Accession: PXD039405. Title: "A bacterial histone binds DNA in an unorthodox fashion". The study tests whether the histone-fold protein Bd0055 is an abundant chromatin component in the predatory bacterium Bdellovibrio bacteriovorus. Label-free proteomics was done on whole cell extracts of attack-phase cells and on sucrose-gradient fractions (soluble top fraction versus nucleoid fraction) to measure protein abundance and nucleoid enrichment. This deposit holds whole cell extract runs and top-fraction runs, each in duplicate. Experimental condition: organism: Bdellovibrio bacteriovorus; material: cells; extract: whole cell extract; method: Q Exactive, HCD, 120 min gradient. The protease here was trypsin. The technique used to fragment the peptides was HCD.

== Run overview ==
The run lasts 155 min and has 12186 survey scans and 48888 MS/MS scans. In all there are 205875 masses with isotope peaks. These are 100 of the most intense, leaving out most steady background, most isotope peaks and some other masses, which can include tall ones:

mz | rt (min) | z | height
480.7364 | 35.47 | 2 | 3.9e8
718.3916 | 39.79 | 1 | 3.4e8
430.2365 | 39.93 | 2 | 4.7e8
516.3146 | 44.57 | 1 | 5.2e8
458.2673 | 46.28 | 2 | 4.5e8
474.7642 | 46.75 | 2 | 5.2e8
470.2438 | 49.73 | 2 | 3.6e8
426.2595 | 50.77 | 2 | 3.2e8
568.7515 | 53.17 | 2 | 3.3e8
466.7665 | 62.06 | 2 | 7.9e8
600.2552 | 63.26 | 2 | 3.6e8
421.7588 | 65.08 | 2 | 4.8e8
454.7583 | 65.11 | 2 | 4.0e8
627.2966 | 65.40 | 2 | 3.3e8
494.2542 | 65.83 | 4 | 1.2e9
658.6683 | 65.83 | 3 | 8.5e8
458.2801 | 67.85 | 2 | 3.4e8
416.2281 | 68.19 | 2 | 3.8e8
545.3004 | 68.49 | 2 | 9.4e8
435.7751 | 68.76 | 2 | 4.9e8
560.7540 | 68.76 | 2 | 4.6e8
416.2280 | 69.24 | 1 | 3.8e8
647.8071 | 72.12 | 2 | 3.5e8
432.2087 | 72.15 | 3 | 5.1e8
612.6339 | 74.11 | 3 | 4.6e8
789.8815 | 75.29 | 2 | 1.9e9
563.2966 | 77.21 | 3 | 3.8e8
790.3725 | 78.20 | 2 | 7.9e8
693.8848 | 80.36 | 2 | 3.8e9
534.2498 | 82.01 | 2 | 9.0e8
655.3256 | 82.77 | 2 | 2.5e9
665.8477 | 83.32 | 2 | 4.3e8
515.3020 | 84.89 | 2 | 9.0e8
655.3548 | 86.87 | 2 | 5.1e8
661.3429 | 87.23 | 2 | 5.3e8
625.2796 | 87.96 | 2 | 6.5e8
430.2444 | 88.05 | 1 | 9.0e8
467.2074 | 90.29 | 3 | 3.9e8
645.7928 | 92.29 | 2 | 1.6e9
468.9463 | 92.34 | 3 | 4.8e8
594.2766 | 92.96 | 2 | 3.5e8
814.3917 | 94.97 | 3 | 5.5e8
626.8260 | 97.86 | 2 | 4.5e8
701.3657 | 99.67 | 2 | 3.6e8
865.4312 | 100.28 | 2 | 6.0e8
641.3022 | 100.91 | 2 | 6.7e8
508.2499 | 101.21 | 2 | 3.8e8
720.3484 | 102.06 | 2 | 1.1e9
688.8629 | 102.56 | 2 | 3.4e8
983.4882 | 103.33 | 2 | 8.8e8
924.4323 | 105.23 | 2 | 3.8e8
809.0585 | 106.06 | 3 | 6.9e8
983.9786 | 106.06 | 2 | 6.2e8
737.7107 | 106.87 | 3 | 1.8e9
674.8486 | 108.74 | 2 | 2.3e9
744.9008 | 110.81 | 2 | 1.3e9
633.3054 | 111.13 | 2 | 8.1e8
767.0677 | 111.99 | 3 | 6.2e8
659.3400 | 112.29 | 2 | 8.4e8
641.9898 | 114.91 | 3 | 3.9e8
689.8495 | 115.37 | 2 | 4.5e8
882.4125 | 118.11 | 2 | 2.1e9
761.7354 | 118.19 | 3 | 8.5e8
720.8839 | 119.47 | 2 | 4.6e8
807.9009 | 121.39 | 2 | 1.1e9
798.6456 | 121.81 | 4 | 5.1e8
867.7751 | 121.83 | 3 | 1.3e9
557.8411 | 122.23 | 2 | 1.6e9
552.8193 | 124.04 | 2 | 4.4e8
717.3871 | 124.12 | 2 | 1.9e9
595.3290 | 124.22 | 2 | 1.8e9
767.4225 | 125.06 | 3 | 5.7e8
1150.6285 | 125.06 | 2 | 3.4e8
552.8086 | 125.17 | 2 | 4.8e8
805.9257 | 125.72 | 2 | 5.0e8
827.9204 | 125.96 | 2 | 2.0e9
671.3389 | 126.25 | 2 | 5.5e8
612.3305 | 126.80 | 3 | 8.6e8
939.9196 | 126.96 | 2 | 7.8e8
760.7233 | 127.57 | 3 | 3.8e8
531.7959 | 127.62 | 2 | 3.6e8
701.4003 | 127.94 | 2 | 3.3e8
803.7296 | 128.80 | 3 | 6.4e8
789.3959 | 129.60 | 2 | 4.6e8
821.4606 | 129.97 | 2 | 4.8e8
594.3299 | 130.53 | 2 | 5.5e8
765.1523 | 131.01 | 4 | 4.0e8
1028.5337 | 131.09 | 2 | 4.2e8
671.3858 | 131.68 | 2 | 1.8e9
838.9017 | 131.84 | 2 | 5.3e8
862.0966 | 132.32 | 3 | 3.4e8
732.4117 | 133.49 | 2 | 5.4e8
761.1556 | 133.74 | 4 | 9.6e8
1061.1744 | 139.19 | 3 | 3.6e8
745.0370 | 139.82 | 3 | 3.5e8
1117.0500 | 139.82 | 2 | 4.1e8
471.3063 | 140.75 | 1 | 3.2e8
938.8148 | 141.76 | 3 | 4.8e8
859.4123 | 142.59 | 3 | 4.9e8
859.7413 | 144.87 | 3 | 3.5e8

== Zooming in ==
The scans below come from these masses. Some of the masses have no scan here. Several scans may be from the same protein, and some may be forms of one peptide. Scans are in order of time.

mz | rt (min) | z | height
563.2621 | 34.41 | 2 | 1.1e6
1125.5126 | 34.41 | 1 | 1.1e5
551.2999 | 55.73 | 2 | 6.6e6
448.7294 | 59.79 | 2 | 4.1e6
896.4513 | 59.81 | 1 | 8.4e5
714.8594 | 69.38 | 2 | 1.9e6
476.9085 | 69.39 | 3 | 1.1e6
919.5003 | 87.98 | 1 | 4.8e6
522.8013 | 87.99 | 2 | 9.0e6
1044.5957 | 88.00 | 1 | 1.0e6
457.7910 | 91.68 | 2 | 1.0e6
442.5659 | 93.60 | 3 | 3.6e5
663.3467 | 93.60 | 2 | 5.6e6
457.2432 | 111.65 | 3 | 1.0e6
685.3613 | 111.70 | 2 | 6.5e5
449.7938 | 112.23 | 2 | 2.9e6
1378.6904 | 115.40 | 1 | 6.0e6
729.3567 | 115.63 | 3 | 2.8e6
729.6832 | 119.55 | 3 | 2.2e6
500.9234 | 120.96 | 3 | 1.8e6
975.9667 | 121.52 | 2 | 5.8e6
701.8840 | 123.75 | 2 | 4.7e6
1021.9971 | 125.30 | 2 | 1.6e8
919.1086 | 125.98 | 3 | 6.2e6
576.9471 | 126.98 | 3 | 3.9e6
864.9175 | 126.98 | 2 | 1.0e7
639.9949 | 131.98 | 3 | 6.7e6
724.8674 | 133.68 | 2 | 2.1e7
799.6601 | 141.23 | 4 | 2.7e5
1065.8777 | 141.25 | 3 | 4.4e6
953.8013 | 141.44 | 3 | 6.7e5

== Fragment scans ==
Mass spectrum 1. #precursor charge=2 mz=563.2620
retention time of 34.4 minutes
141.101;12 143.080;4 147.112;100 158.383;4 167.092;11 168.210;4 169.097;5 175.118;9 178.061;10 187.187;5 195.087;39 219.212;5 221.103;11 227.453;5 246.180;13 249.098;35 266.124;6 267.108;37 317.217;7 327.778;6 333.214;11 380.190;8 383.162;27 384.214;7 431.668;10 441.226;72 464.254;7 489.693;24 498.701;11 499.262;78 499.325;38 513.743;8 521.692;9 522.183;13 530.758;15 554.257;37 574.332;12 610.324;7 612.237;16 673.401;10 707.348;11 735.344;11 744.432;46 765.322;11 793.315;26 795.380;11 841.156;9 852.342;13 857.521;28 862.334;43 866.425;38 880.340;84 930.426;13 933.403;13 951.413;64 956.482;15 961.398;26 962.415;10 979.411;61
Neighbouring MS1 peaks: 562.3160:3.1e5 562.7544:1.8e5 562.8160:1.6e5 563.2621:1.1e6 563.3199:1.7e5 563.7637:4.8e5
Peptide call: EDDRNYSVK
P(correct): 95%
Also possible: none in contention
Interpreted peaks: 147.112 = y1; 880.340 = b7; 441.226 = y7 2+; 951.413 = a8; 979.411 = b8; 862.334 = b7-H2O; 554.257 = prec-H2O 2+; 961.398 = b8-H2O; 793.315 = b6; 612.237 = b5-H2O; 852.342 = a7; 246.180 = y2; 333.214 = y3; 431.668 = b7-H2O 2+; 610.324 = y5

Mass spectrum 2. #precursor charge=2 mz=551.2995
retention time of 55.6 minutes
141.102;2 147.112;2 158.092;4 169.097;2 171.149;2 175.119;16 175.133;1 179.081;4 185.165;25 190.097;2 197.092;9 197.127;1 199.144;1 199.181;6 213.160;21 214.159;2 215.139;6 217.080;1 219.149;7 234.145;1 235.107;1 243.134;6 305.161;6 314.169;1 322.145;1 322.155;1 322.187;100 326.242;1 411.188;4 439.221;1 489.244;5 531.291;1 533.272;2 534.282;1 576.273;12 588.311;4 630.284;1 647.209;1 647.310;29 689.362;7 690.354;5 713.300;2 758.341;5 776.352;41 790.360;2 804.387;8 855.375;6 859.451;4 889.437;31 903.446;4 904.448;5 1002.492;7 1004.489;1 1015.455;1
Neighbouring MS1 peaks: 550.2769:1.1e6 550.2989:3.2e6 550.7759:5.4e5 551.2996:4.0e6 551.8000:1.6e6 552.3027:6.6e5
Peptide call: VLIEASGQER
P(correct): 99%
Also possible: none in contention
Interpreted peaks: 776.352 = y7; 889.437 = y8; 647.310 = y6; 185.165 = a2; 213.160 = b2; 175.119 = y1; 576.273 = y5; 215.139 = internal-IE-CO; 243.134 = internal-IE; 758.341 = y7-H2O; 489.244 = y4; 158.092 = y1-NH3; 630.284 = y6-NH3; 314.169 = internal-IEA; 326.242 = b3

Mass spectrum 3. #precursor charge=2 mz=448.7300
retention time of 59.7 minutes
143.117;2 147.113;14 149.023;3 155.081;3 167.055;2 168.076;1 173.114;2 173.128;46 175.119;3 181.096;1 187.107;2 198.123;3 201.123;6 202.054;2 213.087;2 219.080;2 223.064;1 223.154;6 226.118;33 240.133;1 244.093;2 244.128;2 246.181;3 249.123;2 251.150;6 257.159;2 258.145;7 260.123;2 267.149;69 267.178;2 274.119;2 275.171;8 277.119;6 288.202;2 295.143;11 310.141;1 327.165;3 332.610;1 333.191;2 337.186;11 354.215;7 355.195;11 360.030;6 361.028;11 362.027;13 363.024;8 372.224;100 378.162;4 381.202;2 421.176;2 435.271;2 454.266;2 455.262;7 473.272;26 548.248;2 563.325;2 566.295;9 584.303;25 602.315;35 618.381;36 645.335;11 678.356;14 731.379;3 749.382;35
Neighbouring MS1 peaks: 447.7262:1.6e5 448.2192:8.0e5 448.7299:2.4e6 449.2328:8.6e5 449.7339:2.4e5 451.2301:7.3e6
Peptide call: FFETPQK
P(correct): 99%
Also possible: none in contention
Interpreted peaks: 372.224 = y3; 267.149 = a2; 749.382 = y6; 602.315 = y5; 226.118 = internal-PQ; 473.272 = y4; 584.303 = y5-H2O; 147.113 = y1; 355.195 = y3-NH3; 295.143 = b2; 275.171 = y2; 258.145 = y2-NH3; 455.262 = y4-H2O; 354.215 = y3-H2O; 277.119 = internal-FE; 378.162 = internal-FET; 198.123 = internal-PQ-CO; 731.379 = y6-H2O; 327.165 = internal-TPQ; 257.159 = y2-H2O; 249.123 = internal-FE-CO

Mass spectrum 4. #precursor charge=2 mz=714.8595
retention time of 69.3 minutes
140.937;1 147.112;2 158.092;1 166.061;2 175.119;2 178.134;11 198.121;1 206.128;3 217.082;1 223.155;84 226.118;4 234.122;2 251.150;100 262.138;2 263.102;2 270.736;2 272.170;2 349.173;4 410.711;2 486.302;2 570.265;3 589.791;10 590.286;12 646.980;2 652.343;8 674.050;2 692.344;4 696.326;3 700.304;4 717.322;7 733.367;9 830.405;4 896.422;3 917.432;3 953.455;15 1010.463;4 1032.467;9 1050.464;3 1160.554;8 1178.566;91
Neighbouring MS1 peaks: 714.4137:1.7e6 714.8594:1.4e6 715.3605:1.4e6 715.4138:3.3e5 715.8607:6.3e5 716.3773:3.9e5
Peptide call: HLPQGGFTELSDK
P(correct): 99%
Also possible: none in contention
Interpreted peaks: 251.150 = b2; 1178.566 = y11; 223.155 = a2; 953.455 = y9; 589.791 = y11 2+; 1160.554 = y11-H2O; 349.173 = y3; 692.344 = y6; 226.118 = internal-PQ; 896.422 = y8; 147.112 = y1; 262.138 = y2; 410.711 = b8-H2O 2+; 198.121 = internal-PQ-CO

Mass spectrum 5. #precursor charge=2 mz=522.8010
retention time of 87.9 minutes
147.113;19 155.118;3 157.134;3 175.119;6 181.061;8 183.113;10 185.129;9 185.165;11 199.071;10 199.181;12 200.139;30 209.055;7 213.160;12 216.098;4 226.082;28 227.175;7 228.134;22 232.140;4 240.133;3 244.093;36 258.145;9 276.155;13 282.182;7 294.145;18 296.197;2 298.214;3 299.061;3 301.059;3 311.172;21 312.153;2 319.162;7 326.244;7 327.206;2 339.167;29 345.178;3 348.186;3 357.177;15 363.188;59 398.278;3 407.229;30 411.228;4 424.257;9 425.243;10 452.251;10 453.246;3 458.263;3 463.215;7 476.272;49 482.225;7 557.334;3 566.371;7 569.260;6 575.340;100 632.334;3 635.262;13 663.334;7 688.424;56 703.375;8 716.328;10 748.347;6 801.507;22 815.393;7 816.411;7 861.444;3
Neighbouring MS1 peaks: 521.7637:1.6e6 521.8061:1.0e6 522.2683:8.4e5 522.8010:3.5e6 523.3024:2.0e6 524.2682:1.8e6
Peptide call: ENLIVLSEK
P(correct): 99%
Also possible: none in contention
Interpreted peaks: 575.340 = y5; 363.188 = y3; 688.424 = y6; 476.272 = y4; 244.093 = b2; 200.139 = internal-NL-CO; 339.167 = b3-H2O; 226.082 = b2-H2O; 801.507 = y7; 228.134 = internal-NL; 147.113 = y1; 357.177 = b3; 276.155 = y2; 213.160 = internal-IV; 199.181 = internal-LI-CO; 185.165 = internal-IV-CO; 452.251 = b4-H2O; 258.145 = y2-H2O; 326.244 = internal-LIV; 227.175 = internal-LI; 216.098 = a2; 458.263 = y4-H2O; 345.178 = y3-H2O; 557.334 = y5-H2O

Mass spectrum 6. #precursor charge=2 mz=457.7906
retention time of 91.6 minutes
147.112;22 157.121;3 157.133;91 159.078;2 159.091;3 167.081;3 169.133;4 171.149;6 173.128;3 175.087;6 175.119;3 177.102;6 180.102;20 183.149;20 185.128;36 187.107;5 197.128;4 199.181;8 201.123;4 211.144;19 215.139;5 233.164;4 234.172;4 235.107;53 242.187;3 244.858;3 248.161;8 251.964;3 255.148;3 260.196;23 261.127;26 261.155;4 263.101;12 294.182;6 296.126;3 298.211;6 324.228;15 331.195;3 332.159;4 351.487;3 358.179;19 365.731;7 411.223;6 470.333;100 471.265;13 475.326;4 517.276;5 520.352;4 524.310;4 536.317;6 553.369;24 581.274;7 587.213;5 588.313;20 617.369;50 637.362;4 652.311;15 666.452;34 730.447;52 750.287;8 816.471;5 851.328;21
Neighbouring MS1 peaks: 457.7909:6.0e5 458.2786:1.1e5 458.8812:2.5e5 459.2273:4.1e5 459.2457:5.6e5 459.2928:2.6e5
Peptide call: ALIM[Oxidation]PILK
P(correct): 99%
Also possible: none in contention
Interpreted peaks: 470.333 = y4; 157.133 = a2; 730.447 = y6; 617.369 = y5; 185.128 = b2; 666.452 = y6-CH4SO; 261.127 = internal-IM[Oxidation]; 553.369 = y5-CH4SO; 260.196 = y2; 147.112 = y1; 183.149 = internal-PI-CO; 211.144 = internal-PI; 358.179 = internal-IM[Oxidation]P; 324.228 = internal-PIL; 471.265 = internal-LIM[Oxidation]P; 365.731 = y6 2+; 298.211 = b3; 242.187 = y2-H2O

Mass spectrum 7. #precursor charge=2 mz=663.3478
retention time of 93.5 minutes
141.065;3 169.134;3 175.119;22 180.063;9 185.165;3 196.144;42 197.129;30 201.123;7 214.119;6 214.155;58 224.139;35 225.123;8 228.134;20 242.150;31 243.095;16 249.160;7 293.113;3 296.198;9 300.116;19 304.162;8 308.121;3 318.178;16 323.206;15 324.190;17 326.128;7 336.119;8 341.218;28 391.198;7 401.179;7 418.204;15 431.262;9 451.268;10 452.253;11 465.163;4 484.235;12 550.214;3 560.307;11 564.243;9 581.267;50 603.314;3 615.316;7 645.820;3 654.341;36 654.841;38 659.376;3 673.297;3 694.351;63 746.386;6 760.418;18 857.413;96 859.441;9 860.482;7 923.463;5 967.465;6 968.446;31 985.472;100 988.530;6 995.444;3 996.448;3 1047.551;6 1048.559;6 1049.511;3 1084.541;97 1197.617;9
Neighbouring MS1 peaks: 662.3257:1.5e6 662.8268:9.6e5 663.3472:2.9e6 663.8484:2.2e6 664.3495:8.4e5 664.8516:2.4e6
Peptide call: QLVQYLYNER
P(correct): 99%
Also possible: none in contention
Interpreted peaks: 985.472 = y7; 1084.541 = y8; 857.413 = y6; 694.351 = y5; 214.155 = a2; 581.267 = y4; 654.841 = prec-H2O 2+ isotope; 654.341 = prec-H2O 2+; 224.139 = b2-H2O; 242.150 = b2; 968.446 = y7-NH3; 341.218 = b3; 175.119 = y1; 228.134 = internal-VQ; 324.190 = b3-NH3; 323.206 = b3-H2O; 418.204 = y3; 484.235 = y7-H2O 2+; 452.253 = b4-NH3; 451.268 = b4-H2O; 564.243 = y4-NH3; 1197.617 = y9; 304.162 = y2; 225.123 = b2-NH3; 615.316 = b5-NH3; 401.179 = y3-NH3; 391.198 = internal-VQY; 967.465 = y7-H2O
Likely interfering peptide: DGYEVTVEINGK/2 at m/z 662.33, with 318.178 = y3; 336.119 = b3; 431.262 = y4; 465.163 = b4; 560.307 = y5; 760.418 = y7; 988.530 = y9

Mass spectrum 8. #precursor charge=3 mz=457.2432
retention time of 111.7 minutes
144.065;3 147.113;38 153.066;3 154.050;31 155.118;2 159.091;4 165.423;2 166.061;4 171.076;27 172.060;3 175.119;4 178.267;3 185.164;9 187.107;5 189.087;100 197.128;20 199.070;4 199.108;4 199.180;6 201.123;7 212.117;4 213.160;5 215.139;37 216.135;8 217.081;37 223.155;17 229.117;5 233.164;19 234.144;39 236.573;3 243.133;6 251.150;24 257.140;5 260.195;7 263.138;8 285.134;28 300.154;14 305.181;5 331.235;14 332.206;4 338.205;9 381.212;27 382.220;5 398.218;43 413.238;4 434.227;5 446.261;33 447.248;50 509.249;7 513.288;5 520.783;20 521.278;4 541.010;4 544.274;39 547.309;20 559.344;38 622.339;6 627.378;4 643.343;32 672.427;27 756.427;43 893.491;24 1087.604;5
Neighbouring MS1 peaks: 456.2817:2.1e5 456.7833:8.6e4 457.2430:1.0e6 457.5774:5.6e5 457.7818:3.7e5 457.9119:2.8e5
Peptide call: SEIFHLVYFSK
P(correct): 99%
Also possible: none in contention
Interpreted peaks: 189.087 = a2; 447.248 = y7 2+; 398.218 = internal-IFH; 756.427 = y6; 234.144 = y2; 544.274 = y4; 147.113 = y1; 217.081 = b2; 643.343 = y5; 285.134 = internal-FH; 381.212 = y3; 251.150 = internal-HL; 893.491 = y7; 520.783 = y8 2+; 223.155 = internal-HL-CO; 185.164 = internal-LV-CO; 216.135 = y2-H2O; 263.138 = internal-VY; 213.160 = internal-LV; 257.140 = internal-FH-CO; 199.070 = b2-H2O
Likely interfering peptide: ELLLDAIK/2 at m/z 457.78, with 243.133 = b2; 260.195 = y2; 331.235 = y3; 446.261 = y4; 559.344 = y5; 672.427 = y6

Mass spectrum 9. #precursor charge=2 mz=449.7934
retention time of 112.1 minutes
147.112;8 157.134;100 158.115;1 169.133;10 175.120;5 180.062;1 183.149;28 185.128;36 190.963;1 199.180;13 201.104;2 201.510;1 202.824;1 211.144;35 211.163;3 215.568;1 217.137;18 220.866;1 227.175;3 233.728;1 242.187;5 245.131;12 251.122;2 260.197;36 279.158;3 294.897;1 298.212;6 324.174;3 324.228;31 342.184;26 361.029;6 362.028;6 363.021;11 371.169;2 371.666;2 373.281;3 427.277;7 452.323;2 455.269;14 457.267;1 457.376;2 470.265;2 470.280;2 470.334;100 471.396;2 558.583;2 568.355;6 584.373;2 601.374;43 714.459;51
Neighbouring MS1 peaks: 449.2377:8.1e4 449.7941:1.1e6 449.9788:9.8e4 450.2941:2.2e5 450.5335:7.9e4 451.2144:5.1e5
Relative to scan 6, the neutral mass is about 15.99 Da lighter. The peaks in common include scan 6's b2, b3, y1, y2 and y4. Moved by the same mass: that scan's y5 to 601.374, y6 to 714.459.
Peptide call: ALIMPILK
P(correct): 99%
Also possible: none in contention
Interpreted peaks: 470.334 = y4; 157.134 = a2; 714.459 = y6; 601.374 = y5; 260.197 = y2; 185.128 = b2; 211.144 = internal-PI; 324.228 = internal-PIL; 183.149 = internal-PI-CO; 342.184 = internal-IMP; 217.137 = internal-IM-CO; 455.269 = internal-LIMP; 199.180 = internal-LI-CO; 245.131 = internal-IM; 147.112 = y1; 298.212 = b3; 242.187 = y2-H2O; 227.175 = internal-LI; 373.281 = y3; 452.323 = y4-H2O

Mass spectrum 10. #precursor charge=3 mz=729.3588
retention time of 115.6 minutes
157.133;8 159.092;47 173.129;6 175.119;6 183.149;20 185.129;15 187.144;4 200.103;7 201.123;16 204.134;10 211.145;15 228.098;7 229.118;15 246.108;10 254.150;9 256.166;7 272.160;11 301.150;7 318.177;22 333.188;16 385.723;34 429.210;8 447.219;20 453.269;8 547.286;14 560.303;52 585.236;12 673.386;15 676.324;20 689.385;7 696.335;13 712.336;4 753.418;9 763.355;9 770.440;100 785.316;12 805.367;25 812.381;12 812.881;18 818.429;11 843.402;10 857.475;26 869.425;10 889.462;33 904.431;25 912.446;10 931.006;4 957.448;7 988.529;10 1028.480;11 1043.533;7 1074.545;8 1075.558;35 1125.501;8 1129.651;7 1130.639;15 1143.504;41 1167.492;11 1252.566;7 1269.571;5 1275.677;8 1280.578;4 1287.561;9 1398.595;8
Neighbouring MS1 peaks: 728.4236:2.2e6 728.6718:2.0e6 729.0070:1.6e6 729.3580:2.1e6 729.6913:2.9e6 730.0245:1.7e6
Peptide call: SGTLAEHFNADWSPILENGK
P(correct): 99%
Also possible: none in contention
Interpreted peaks: 770.440 = y7; 560.303 = y5; 159.092 = W immonium; 1143.504 = b11; 385.723 = y7 2+; 857.475 = y8; 805.367 = b15-NH3 2+; 318.177 = y3; 447.219 = y4; 183.149 = internal-PI-CO; 185.129 = internal-LA; 673.386 = y6; 211.145 = internal-PI; 696.335 = b7; 272.160 = internal-GTL; 1028.480 = b10; 246.108 = b3; 204.134 = y2; 843.402 = b8; 254.150 = internal-GTL-H2O; 753.418 = y7-NH3; 1125.501 = b11-H2O; 1398.595 = b13-H2O; 429.210 = y4-H2O; 453.269 = internal-PILE; 157.133 = internal-LA-CO; 228.098 = b3-H2O; 301.150 = y3-NH3; 957.448 = b9

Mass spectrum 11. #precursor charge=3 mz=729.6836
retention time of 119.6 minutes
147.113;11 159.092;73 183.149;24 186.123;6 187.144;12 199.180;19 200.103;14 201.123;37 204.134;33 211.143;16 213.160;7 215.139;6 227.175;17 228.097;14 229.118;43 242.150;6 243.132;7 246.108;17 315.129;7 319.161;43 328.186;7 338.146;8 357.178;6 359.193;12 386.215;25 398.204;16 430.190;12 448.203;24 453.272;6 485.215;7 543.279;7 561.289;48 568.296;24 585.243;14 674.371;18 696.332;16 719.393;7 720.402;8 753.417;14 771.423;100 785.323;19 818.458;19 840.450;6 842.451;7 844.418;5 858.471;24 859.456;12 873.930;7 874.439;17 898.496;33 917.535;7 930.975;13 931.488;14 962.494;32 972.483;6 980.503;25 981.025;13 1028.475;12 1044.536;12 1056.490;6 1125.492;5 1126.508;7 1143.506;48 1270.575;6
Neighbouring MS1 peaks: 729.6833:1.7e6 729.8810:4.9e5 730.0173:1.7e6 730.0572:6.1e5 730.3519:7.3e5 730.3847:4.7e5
Against scan 10, this peptide measures about 0.97 Da heavier. The peaks in common include scan 10's b3, b7, b10, b11 and y2. Shifted by that mass, divided by the ion's charge: that scan's y4 to 448.203, y5 to 561.289, y6 to 674.371, y7 to 771.423, y7 2+ to 386.215.
Peptide call: SGTLAEHFNADWSPILEN[Deamidated]GK
P(correct): 99%
Also possible: none in contention
Interpreted peaks: 771.423 = y7; 159.092 = W immonium; 561.289 = y5; 1143.506 = b11; 319.161 = y3; 204.134 = y2; 386.215 = y7 2+; 568.296 = internal-PILEN[Deamidated]; 183.149 = internal-PI-CO; 448.203 = y4; 199.180 = internal-IL-CO; 674.371 = y6; 227.175 = internal-IL; 246.108 = b3; 211.143 = internal-PI; 696.332 = b7; 753.417 = y7-H2O; 228.097 = b3-H2O; 430.190 = y4-H2O; 359.193 = b4; 1044.536 = y9; 187.144 = internal-TL-CO; 1028.475 = b10; 147.113 = y1; 338.146 = internal-AEH; 543.279 = y5-H2O; 485.215 = internal-AEHF; 243.132 = internal-LE; 453.272 = internal-PILE; 840.450 = y8-H2O; 215.139 = internal-TL; 186.123 = y2-H2O; 1125.492 = b11-H2O

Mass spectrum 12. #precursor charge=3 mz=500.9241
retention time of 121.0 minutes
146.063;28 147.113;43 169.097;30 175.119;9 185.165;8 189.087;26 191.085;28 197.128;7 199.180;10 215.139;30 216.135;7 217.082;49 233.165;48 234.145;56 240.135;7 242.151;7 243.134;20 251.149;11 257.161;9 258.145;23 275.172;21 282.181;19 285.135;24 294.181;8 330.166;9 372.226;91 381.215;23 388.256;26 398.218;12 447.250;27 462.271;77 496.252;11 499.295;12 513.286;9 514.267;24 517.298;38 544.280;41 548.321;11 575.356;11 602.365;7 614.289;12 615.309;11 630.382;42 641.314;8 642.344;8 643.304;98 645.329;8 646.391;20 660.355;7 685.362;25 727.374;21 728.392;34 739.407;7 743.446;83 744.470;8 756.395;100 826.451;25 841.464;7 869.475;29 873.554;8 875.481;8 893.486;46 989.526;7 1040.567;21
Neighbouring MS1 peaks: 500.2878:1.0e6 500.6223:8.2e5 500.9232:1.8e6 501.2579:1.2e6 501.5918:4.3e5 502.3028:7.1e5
Against scan 8, the neutral mass is about 131.04 Da heavier. Shared peaks include scan 8's y1, y2, y3, y4, y7 and y7 2+.
Peptide call: MSEIFHLVYFSK
P(correct): 99%
Also possible: none in contention
Interpreted peaks: 234.145 = y2; 893.486 = y7; 147.113 = y1; 544.280 = y4; 191.085 = a2; 447.250 = y7 2+; 685.362 = y11 2+; 381.215 = y3; 1040.567 = y8; 398.218 = internal-IFH; 513.286 = internal-HLVY; 330.166 = internal-SEI; 875.481 = y7-H2O; 216.135 = y2-H2O; 739.407 = y6-NH3

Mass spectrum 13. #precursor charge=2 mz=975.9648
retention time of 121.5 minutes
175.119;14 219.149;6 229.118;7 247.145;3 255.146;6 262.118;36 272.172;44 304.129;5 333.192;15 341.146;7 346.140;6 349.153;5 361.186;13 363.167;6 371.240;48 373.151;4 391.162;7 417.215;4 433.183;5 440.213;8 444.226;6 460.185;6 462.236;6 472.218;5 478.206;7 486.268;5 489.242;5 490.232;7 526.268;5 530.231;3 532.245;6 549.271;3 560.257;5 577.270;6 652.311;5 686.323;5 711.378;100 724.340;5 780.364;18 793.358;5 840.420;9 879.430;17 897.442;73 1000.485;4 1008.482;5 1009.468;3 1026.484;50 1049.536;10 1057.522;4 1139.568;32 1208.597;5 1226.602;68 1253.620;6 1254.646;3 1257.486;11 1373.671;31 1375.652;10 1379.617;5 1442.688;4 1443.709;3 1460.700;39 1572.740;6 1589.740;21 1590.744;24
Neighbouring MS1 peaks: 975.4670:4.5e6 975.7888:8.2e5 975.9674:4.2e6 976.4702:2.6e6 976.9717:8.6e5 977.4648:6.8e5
Peptide call: GGFVESFSLEGEPQDVPR with an M+1 precursor
P(correct): 99%
Also possible: none in contention
Interpreted peaks: 711.378 = y6; 897.442 = y8; 1226.602 = y11; 1026.484 = y9; 371.240 = y3; 272.172 = y2; 1460.700 = y13; 262.118 = b3; 1139.568 = y10; 1373.671 = y12; 1590.744 = y14 isotope; 1589.740 = y14; 879.430 = y8-H2O; 333.192 = a4; 175.119 = y1; 361.186 = b4; 840.420 = y7; 440.213 = internal-PQDV; 229.118 = internal-VE; 490.232 = b5; 341.146 = internal-PQD; 219.149 = internal-FV-CO; 462.236 = a5; 255.146 = y2-NH3; 1008.482 = y9-H2O; 1208.597 = y11-H2O; 793.358 = b8-H2O; 472.218 = b5-H2O; 486.268 = y4; 1442.688 = y13-H2O; 1009.468 = y9-NH3; 247.145 = internal-FV

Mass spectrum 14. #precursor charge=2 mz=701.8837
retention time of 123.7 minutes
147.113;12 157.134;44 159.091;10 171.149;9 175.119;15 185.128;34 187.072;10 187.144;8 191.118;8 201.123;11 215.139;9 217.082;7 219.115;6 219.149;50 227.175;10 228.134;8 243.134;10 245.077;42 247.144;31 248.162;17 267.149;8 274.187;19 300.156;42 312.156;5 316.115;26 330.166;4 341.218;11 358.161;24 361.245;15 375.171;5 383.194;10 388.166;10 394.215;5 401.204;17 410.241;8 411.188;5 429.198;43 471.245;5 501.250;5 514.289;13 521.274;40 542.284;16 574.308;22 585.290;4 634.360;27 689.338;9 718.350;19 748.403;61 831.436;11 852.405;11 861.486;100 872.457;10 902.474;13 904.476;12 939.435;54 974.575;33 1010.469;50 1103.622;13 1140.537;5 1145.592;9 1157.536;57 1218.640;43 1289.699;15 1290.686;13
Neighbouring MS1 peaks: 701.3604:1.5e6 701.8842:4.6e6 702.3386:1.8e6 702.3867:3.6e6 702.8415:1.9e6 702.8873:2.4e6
Peptide call: LADEILNLC[Carbamidomethyl]LTK
P(correct): 99%
Also possible: none in contention
Interpreted peaks: 861.486 = y7; 748.403 = y6; 157.134 = a2; 429.198 = b4; 1218.640 = y10; 300.156 = b3; 245.077 = internal-DE; 521.274 = y4; 185.128 = b2; 974.575 = y8; 634.360 = y5; 316.115 = internal-ADE; 358.161 = internal-DEI; 248.162 = y2; 401.204 = a4; 542.284 = b5; 361.245 = y3; 1103.622 = y9; 514.289 = a5; 147.113 = y1; 341.218 = internal-ILN; 187.072 = internal-AD; 388.166 = internal-NLC[Carbamidomethyl]; 227.175 = internal-IL; 243.134 = internal-EI; 215.139 = internal-LT; 228.134 = internal-LN; 187.144 = internal-LT-CO; 217.082 = internal-DE-CO; 375.171 = internal-C[Carbamidomethyl]LT; 471.245 = internal-DEIL; 501.250 = internal-LNLC[Carbamidomethyl]; 411.188 = b4-H2O
Likely interfering peptide: VFFASYDNVWR/2 at m/z 702.34, with 175.119 = y1; 247.144 = b2; 394.215 = b3; 574.308 = y4; 689.338 = y5; 852.405 = y6; 939.435 = y7; 1010.469 = y8; 1157.536 = y9

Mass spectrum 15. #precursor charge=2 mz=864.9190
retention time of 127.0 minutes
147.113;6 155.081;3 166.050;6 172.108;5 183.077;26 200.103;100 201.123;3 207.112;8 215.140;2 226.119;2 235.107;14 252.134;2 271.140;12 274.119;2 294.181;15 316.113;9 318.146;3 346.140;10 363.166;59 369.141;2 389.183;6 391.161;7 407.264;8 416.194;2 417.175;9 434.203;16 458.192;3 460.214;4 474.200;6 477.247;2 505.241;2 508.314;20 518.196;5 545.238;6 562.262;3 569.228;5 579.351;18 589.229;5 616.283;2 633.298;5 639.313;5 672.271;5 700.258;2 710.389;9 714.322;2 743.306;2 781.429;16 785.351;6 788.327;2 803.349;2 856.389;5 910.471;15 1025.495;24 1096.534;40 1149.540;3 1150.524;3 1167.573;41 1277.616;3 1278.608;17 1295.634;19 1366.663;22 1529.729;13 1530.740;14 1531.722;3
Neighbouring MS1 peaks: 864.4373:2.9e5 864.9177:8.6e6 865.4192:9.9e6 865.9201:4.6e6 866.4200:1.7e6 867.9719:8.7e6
Peptide call: AQYAQAADEAMATLFK
P(correct): 99%
Also possible: none in contention
Interpreted peaks: 200.103 = b2; 363.166 = b3; 1167.573 = y11; 1096.534 = y10; 183.077 = b2-NH3; 1025.495 = y9; 1366.663 = y13; 508.314 = y4; 1295.634 = y12; 579.351 = y5; 1278.608 = y12-NH3; 781.429 = y7; 434.203 = b4; 294.181 = y2; 910.471 = y8; 235.107 = internal-YA; 1530.740 = y14 isotope; 1529.729 = y14; 271.140 = internal-AQA; 346.140 = b3-NH3; 710.389 = y6; 316.113 = internal-ADE; 417.175 = b4-NH3; 407.264 = y3; 207.112 = internal-YA-CO; 545.238 = b5-NH3; 147.113 = y1; 639.313 = y12-H2O 2+; 633.298 = b6; 172.108 = a2; 1277.616 = y12-H2O; 562.262 = b5; 215.140 = internal-TL; 274.119 = internal-AMA; 416.194 = b4-H2O

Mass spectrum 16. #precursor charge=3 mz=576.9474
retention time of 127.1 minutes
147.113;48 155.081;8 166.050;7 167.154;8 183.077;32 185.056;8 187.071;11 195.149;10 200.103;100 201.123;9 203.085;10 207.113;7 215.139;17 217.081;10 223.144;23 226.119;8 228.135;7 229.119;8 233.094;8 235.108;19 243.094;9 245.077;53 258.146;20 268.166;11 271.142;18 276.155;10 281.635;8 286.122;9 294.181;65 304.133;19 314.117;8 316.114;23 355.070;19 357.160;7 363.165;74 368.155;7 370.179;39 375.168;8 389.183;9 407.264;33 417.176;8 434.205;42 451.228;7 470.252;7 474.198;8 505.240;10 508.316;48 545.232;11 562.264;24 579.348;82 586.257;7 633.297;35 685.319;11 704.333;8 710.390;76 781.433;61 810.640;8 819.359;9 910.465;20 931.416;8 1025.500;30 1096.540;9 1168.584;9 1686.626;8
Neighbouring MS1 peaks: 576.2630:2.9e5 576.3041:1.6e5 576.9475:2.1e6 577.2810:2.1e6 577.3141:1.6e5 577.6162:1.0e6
Same neutral mass as scan 15, at another charge and at about the same time. Recurring here: scan 15's y3, y4, y5, y6, y7, y8, y9 and y10.
Peptide call: AQYAQAADEAMATLFK
P(correct): 99%
Also possible: none in contention
Interpreted peaks: 200.103 = b2; 579.348 = y5; 710.390 = y6; 363.165 = b3; 294.181 = y2; 781.433 = y7; 245.077 = internal-DE; 147.113 = y1; 508.316 = y4; 434.205 = b4; 633.297 = b6; 407.264 = y3; 183.077 = b2-NH3; 1025.500 = y9; 562.264 = b5; 316.114 = internal-ADE; 910.465 = y8; 235.108 = internal-YA; 304.133 = internal-MAT; 271.142 = internal-AQA; 215.139 = internal-TL; 545.232 = b5-NH3; 187.071 = internal-AD; 203.085 = internal-AM; 217.081 = internal-DE-CO; 286.122 = internal-MAT-H2O; 819.359 = b8; 1096.540 = y10; 417.176 = b4-NH3; 375.168 = internal-AMAT; 704.333 = b7; 207.113 = internal-YA-CO

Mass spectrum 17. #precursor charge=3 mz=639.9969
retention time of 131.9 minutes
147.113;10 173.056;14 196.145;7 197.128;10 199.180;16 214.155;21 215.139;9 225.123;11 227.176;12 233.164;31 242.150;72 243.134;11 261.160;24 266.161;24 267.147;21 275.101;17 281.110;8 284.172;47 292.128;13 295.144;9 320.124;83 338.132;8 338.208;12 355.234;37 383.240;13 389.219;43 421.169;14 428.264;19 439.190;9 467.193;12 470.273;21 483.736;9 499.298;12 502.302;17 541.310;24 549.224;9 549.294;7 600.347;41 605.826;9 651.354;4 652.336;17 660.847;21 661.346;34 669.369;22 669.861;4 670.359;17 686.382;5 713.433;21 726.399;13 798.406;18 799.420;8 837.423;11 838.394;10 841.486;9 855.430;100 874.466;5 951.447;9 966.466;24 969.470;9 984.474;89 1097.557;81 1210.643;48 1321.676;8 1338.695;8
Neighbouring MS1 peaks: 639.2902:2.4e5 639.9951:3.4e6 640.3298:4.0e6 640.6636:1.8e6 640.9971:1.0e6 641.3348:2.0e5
Peptide call: DGFFLQLLEGEQASVHK
P(correct): 99%
Also possible: none in contention
Interpreted peaks: 855.430 = y8; 984.474 = y9; 320.124 = b3; 1097.557 = y10; 242.150 = internal-LQ; 1210.643 = y11; 284.172 = y2; 389.219 = internal-FLQ; 355.234 = internal-LQL; 661.346 = y12-NH3 2+; 233.164 = internal-FL-CO; 261.160 = internal-FL; 541.310 = y5; 266.161 = y2-H2O; 966.466 = y9-H2O; 669.369 = y6; 660.847 = y12-H2O 2+; 214.155 = internal-LQ-CO; 470.273 = y4; 267.147 = y2-NH3; 798.406 = y7; 652.336 = y6-NH3; 502.302 = internal-FLQL; 199.180 = internal-LL-CO; 173.056 = b2; 383.240 = y3; 292.128 = a3; 726.399 = y13 2+; 467.193 = b4; 227.176 = internal-LL; 243.134 = internal-LE; 225.123 = internal-LE-H2O; 837.423 = y8-H2O; 147.113 = y1; 295.144 = internal-FF; 215.139 = internal-LE-CO; 483.736 = y9-H2O 2+; 605.826 = y11 2+; 1321.676 = y12-NH3; 1338.695 = y12; 651.354 = y6-H2O; 669.861 = y12 2+

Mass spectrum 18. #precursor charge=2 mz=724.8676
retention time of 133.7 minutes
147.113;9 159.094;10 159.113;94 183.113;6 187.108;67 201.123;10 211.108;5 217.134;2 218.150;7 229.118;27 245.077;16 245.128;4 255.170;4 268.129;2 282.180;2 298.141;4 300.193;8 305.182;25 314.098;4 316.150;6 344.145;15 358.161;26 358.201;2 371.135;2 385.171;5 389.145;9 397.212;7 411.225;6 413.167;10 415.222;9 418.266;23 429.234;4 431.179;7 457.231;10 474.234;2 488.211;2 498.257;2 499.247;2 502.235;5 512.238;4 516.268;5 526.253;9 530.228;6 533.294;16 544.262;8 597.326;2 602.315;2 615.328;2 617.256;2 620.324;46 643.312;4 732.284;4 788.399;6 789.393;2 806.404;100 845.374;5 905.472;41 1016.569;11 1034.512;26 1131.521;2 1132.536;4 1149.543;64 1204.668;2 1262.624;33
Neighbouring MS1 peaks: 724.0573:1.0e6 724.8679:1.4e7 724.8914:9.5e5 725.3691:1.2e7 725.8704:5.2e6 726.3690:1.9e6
Peptide call: SVIDEVWSDLSAK
P(correct): 99%
Also possible: none in contention
Interpreted peaks: 806.404 = y7; 159.113 = a2; 187.108 = b2; 1149.543 = y10; 620.324 = y6; 905.472 = y8; 1262.624 = y11; 229.118 = internal-ID; 358.161 = internal-IDE; 1034.512 = y9; 305.182 = y3; 418.266 = y4; 533.294 = y5; 245.077 = internal-DE; 344.145 = internal-DEV; 201.123 = y2-NH3; 159.094 = W immonium; 457.231 = internal-VIDE; 389.145 = internal-WSD; 526.253 = b5-H2O; 147.113 = y1; 415.222 = b4; 544.262 = b5; 300.193 = b3; 397.212 = b4-H2O; 218.150 = y2; 316.150 = internal-SDL; 788.399 = y7-H2O; 530.228 = internal-DEVW; 516.268 = y5-NH3; 298.141 = internal-SDL-H2O; 1131.521 = y10-H2O; 602.315 = y6-H2O; 282.180 = b3-H2O; 488.211 = internal-VWSD; 371.135 = internal-WSD-H2O

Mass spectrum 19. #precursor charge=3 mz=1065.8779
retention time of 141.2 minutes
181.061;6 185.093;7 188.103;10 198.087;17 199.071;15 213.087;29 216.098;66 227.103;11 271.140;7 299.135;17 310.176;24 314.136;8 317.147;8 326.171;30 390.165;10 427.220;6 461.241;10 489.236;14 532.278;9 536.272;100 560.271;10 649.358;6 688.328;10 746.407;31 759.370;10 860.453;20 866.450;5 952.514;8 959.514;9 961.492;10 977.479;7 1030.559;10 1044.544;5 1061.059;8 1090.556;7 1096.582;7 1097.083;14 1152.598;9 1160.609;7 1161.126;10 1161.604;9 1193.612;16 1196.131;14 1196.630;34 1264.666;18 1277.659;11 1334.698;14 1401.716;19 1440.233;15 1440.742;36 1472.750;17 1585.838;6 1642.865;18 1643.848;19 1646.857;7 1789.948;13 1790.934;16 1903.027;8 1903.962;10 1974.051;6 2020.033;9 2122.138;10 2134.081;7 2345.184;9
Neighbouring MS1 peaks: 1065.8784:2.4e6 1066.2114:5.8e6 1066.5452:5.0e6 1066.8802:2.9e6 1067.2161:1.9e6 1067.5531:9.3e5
Peptide call: NTTPDLYAQAFALFGLAHAYAVNPLPEYK
P(correct): 99%
Also possible: none in contention
Interpreted peaks: 536.272 = y4; 216.098 = b2; 1440.742 = y26 2+ isotope; 1196.630 = y22 2+ isotope; 746.407 = y6; 326.171 = internal-PDL; 213.087 = internal-PD; 310.176 = y2; 860.453 = y7; 1401.716 = y12; 1642.865 = y15; 1264.666 = y11; 1472.750 = y13; 198.087 = b2-H2O; 299.135 = b3-H2O; 1193.612 = y10; 1440.233 = y26 2+; 199.071 = b2-NH3; 489.236 = internal-PDLY; 1097.083 = y20 2+ isotope; 1196.131 = y22 2+; 1789.948 = y16; 227.103 = internal-PE; 1277.659 = y23 2+; 688.328 = internal-PDLYAQ; 188.103 = a2; 1030.559 = y9; 390.165 = internal-PEY; 560.271 = internal-PDLYA; 959.514 = y8; 317.147 = b3; 1061.059 = y19 2+; 314.136 = internal-TPD; 1903.027 = y17; 1160.609 = y21 2+; 1096.582 = y20 2+; 271.140 = internal-AQA; 185.093 = internal-PD-CO; 1974.051 = y18; 427.220 = internal-TPDL; 1585.838 = y14; 649.358 = y5

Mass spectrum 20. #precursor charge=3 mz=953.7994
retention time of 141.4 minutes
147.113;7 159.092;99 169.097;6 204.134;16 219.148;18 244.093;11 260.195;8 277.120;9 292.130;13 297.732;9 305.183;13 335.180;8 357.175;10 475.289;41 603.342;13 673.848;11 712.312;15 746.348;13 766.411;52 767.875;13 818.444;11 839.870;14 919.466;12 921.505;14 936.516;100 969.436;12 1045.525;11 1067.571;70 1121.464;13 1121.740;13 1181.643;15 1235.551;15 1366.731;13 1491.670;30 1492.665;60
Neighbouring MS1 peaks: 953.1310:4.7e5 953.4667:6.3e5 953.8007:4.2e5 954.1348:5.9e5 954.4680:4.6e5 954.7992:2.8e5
Peptide call: FVFEPGHQYEWAWLMGLYQGLTGK with an M+2 precursor
P(correct): 80%
Also possible: FVFEPGHQ[Deamidated]YEWAWLMGLYQGLTGK with an M+1 precursor (confidence 10%)
Deamidation and a 13C precursor both add about 1 Da.
Interpreted peaks under the best match: 936.516 = y9; 159.092 = W immonium; 1067.571 = y10; 1492.665 = b12 isotope; 766.411 = y7; 475.289 = y5; 1491.670 = b12; 219.148 = a2; 204.134 = y2; 292.130 = internal-QY; 746.348 = b12 2+; 305.183 = y3; 603.342 = y6; 1366.731 = y12; 277.120 = internal-FE; 147.113 = y1

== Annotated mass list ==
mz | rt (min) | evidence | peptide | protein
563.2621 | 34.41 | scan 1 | EDDRNYSVK | BLUF domain-containing protein (Q6MPS8)
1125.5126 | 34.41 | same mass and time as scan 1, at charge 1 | EDDRNYSVK | BLUF domain-containing protein (Q6MPS8)
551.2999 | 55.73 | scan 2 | VLIEASGQER | BLUF domain-containing protein (Q6MPS8)
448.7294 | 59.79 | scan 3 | FFETPQK | manA
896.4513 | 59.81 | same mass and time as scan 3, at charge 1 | FFETPQK | manA
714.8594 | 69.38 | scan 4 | HLPQGGFTELSDK | manA
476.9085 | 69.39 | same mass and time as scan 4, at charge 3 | HLPQGGFTELSDK | manA
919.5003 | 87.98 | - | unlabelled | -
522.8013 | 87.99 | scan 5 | ENLIVLSEK | manA
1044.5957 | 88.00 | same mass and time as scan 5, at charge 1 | ENLIVLSEK | manA
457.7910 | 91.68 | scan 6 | ALIM[Oxidation]PILK | BLUF domain-containing protein (Q6MPS8)
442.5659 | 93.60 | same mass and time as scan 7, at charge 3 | QLVQYLYNER | manA
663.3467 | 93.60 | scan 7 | QLVQYLYNER | manA
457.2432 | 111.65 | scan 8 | SEIFHLVYFSK | BLUF domain-containing protein (Q6MPS8)
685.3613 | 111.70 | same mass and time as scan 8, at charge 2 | SEIFHLVYFSK | BLUF domain-containing protein (Q6MPS8)
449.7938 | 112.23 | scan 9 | ALIMPILK | BLUF domain-containing protein (Q6MPS8)
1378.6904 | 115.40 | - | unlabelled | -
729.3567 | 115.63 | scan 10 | SGTLAEHFNADWSPILENGK | manA
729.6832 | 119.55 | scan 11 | SGTLAEHFNADWSPILEN[Deamidated]GK | manA
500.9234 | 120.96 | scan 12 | MSEIFHLVYFSK | BLUF domain-containing protein (Q6MPS8)
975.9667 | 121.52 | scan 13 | GGFVESFSLEGEPQDVPR with an M+1 precursor | manA
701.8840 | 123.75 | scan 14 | LADEILNLC[Carbamidomethyl]LTK | manA
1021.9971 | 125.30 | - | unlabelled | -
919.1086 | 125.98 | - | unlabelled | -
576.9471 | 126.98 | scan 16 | AQYAQAADEAMATLFK | manA
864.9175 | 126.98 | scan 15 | AQYAQAADEAMATLFK | manA
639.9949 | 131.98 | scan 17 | DGFFLQLLEGEQASVHK | BLUF domain-containing protein (Q6MPS8)
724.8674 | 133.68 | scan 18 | SVIDEVWSDLSAK | manA
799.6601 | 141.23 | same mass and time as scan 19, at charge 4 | NTTPDLYAQAFALFGLAHAYAVNPLPEYK | manA
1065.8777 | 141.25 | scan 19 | NTTPDLYAQAFALFGLAHAYAVNPLPEYK | manA
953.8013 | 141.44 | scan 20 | FVFEPGHQYEWAWLMGLYQGLTGK with an M+2 precursor (uncertain) | manA

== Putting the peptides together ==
- Scans 1, 2, 6, 8, 9, 12 and 17: 6 peptides of BLUF domain-containing protein (Bd0763, Q6MPS8). These scans cover residues 1-12, 46-62, 69-87 and 125-132 of its 142 residues.
- Scans 3, 4, 5, 7, 10, 11, 13, 14, 15, 16, 18, 19 and 20: 11 peptides of Mannose-6-phosphate isomerase (manA, Q6MJ64). These scans cover residues 27-44, 104-132, 137-159, 190-201, 207-250, 257-265, 274-286 and 314-336 of its 376 residues.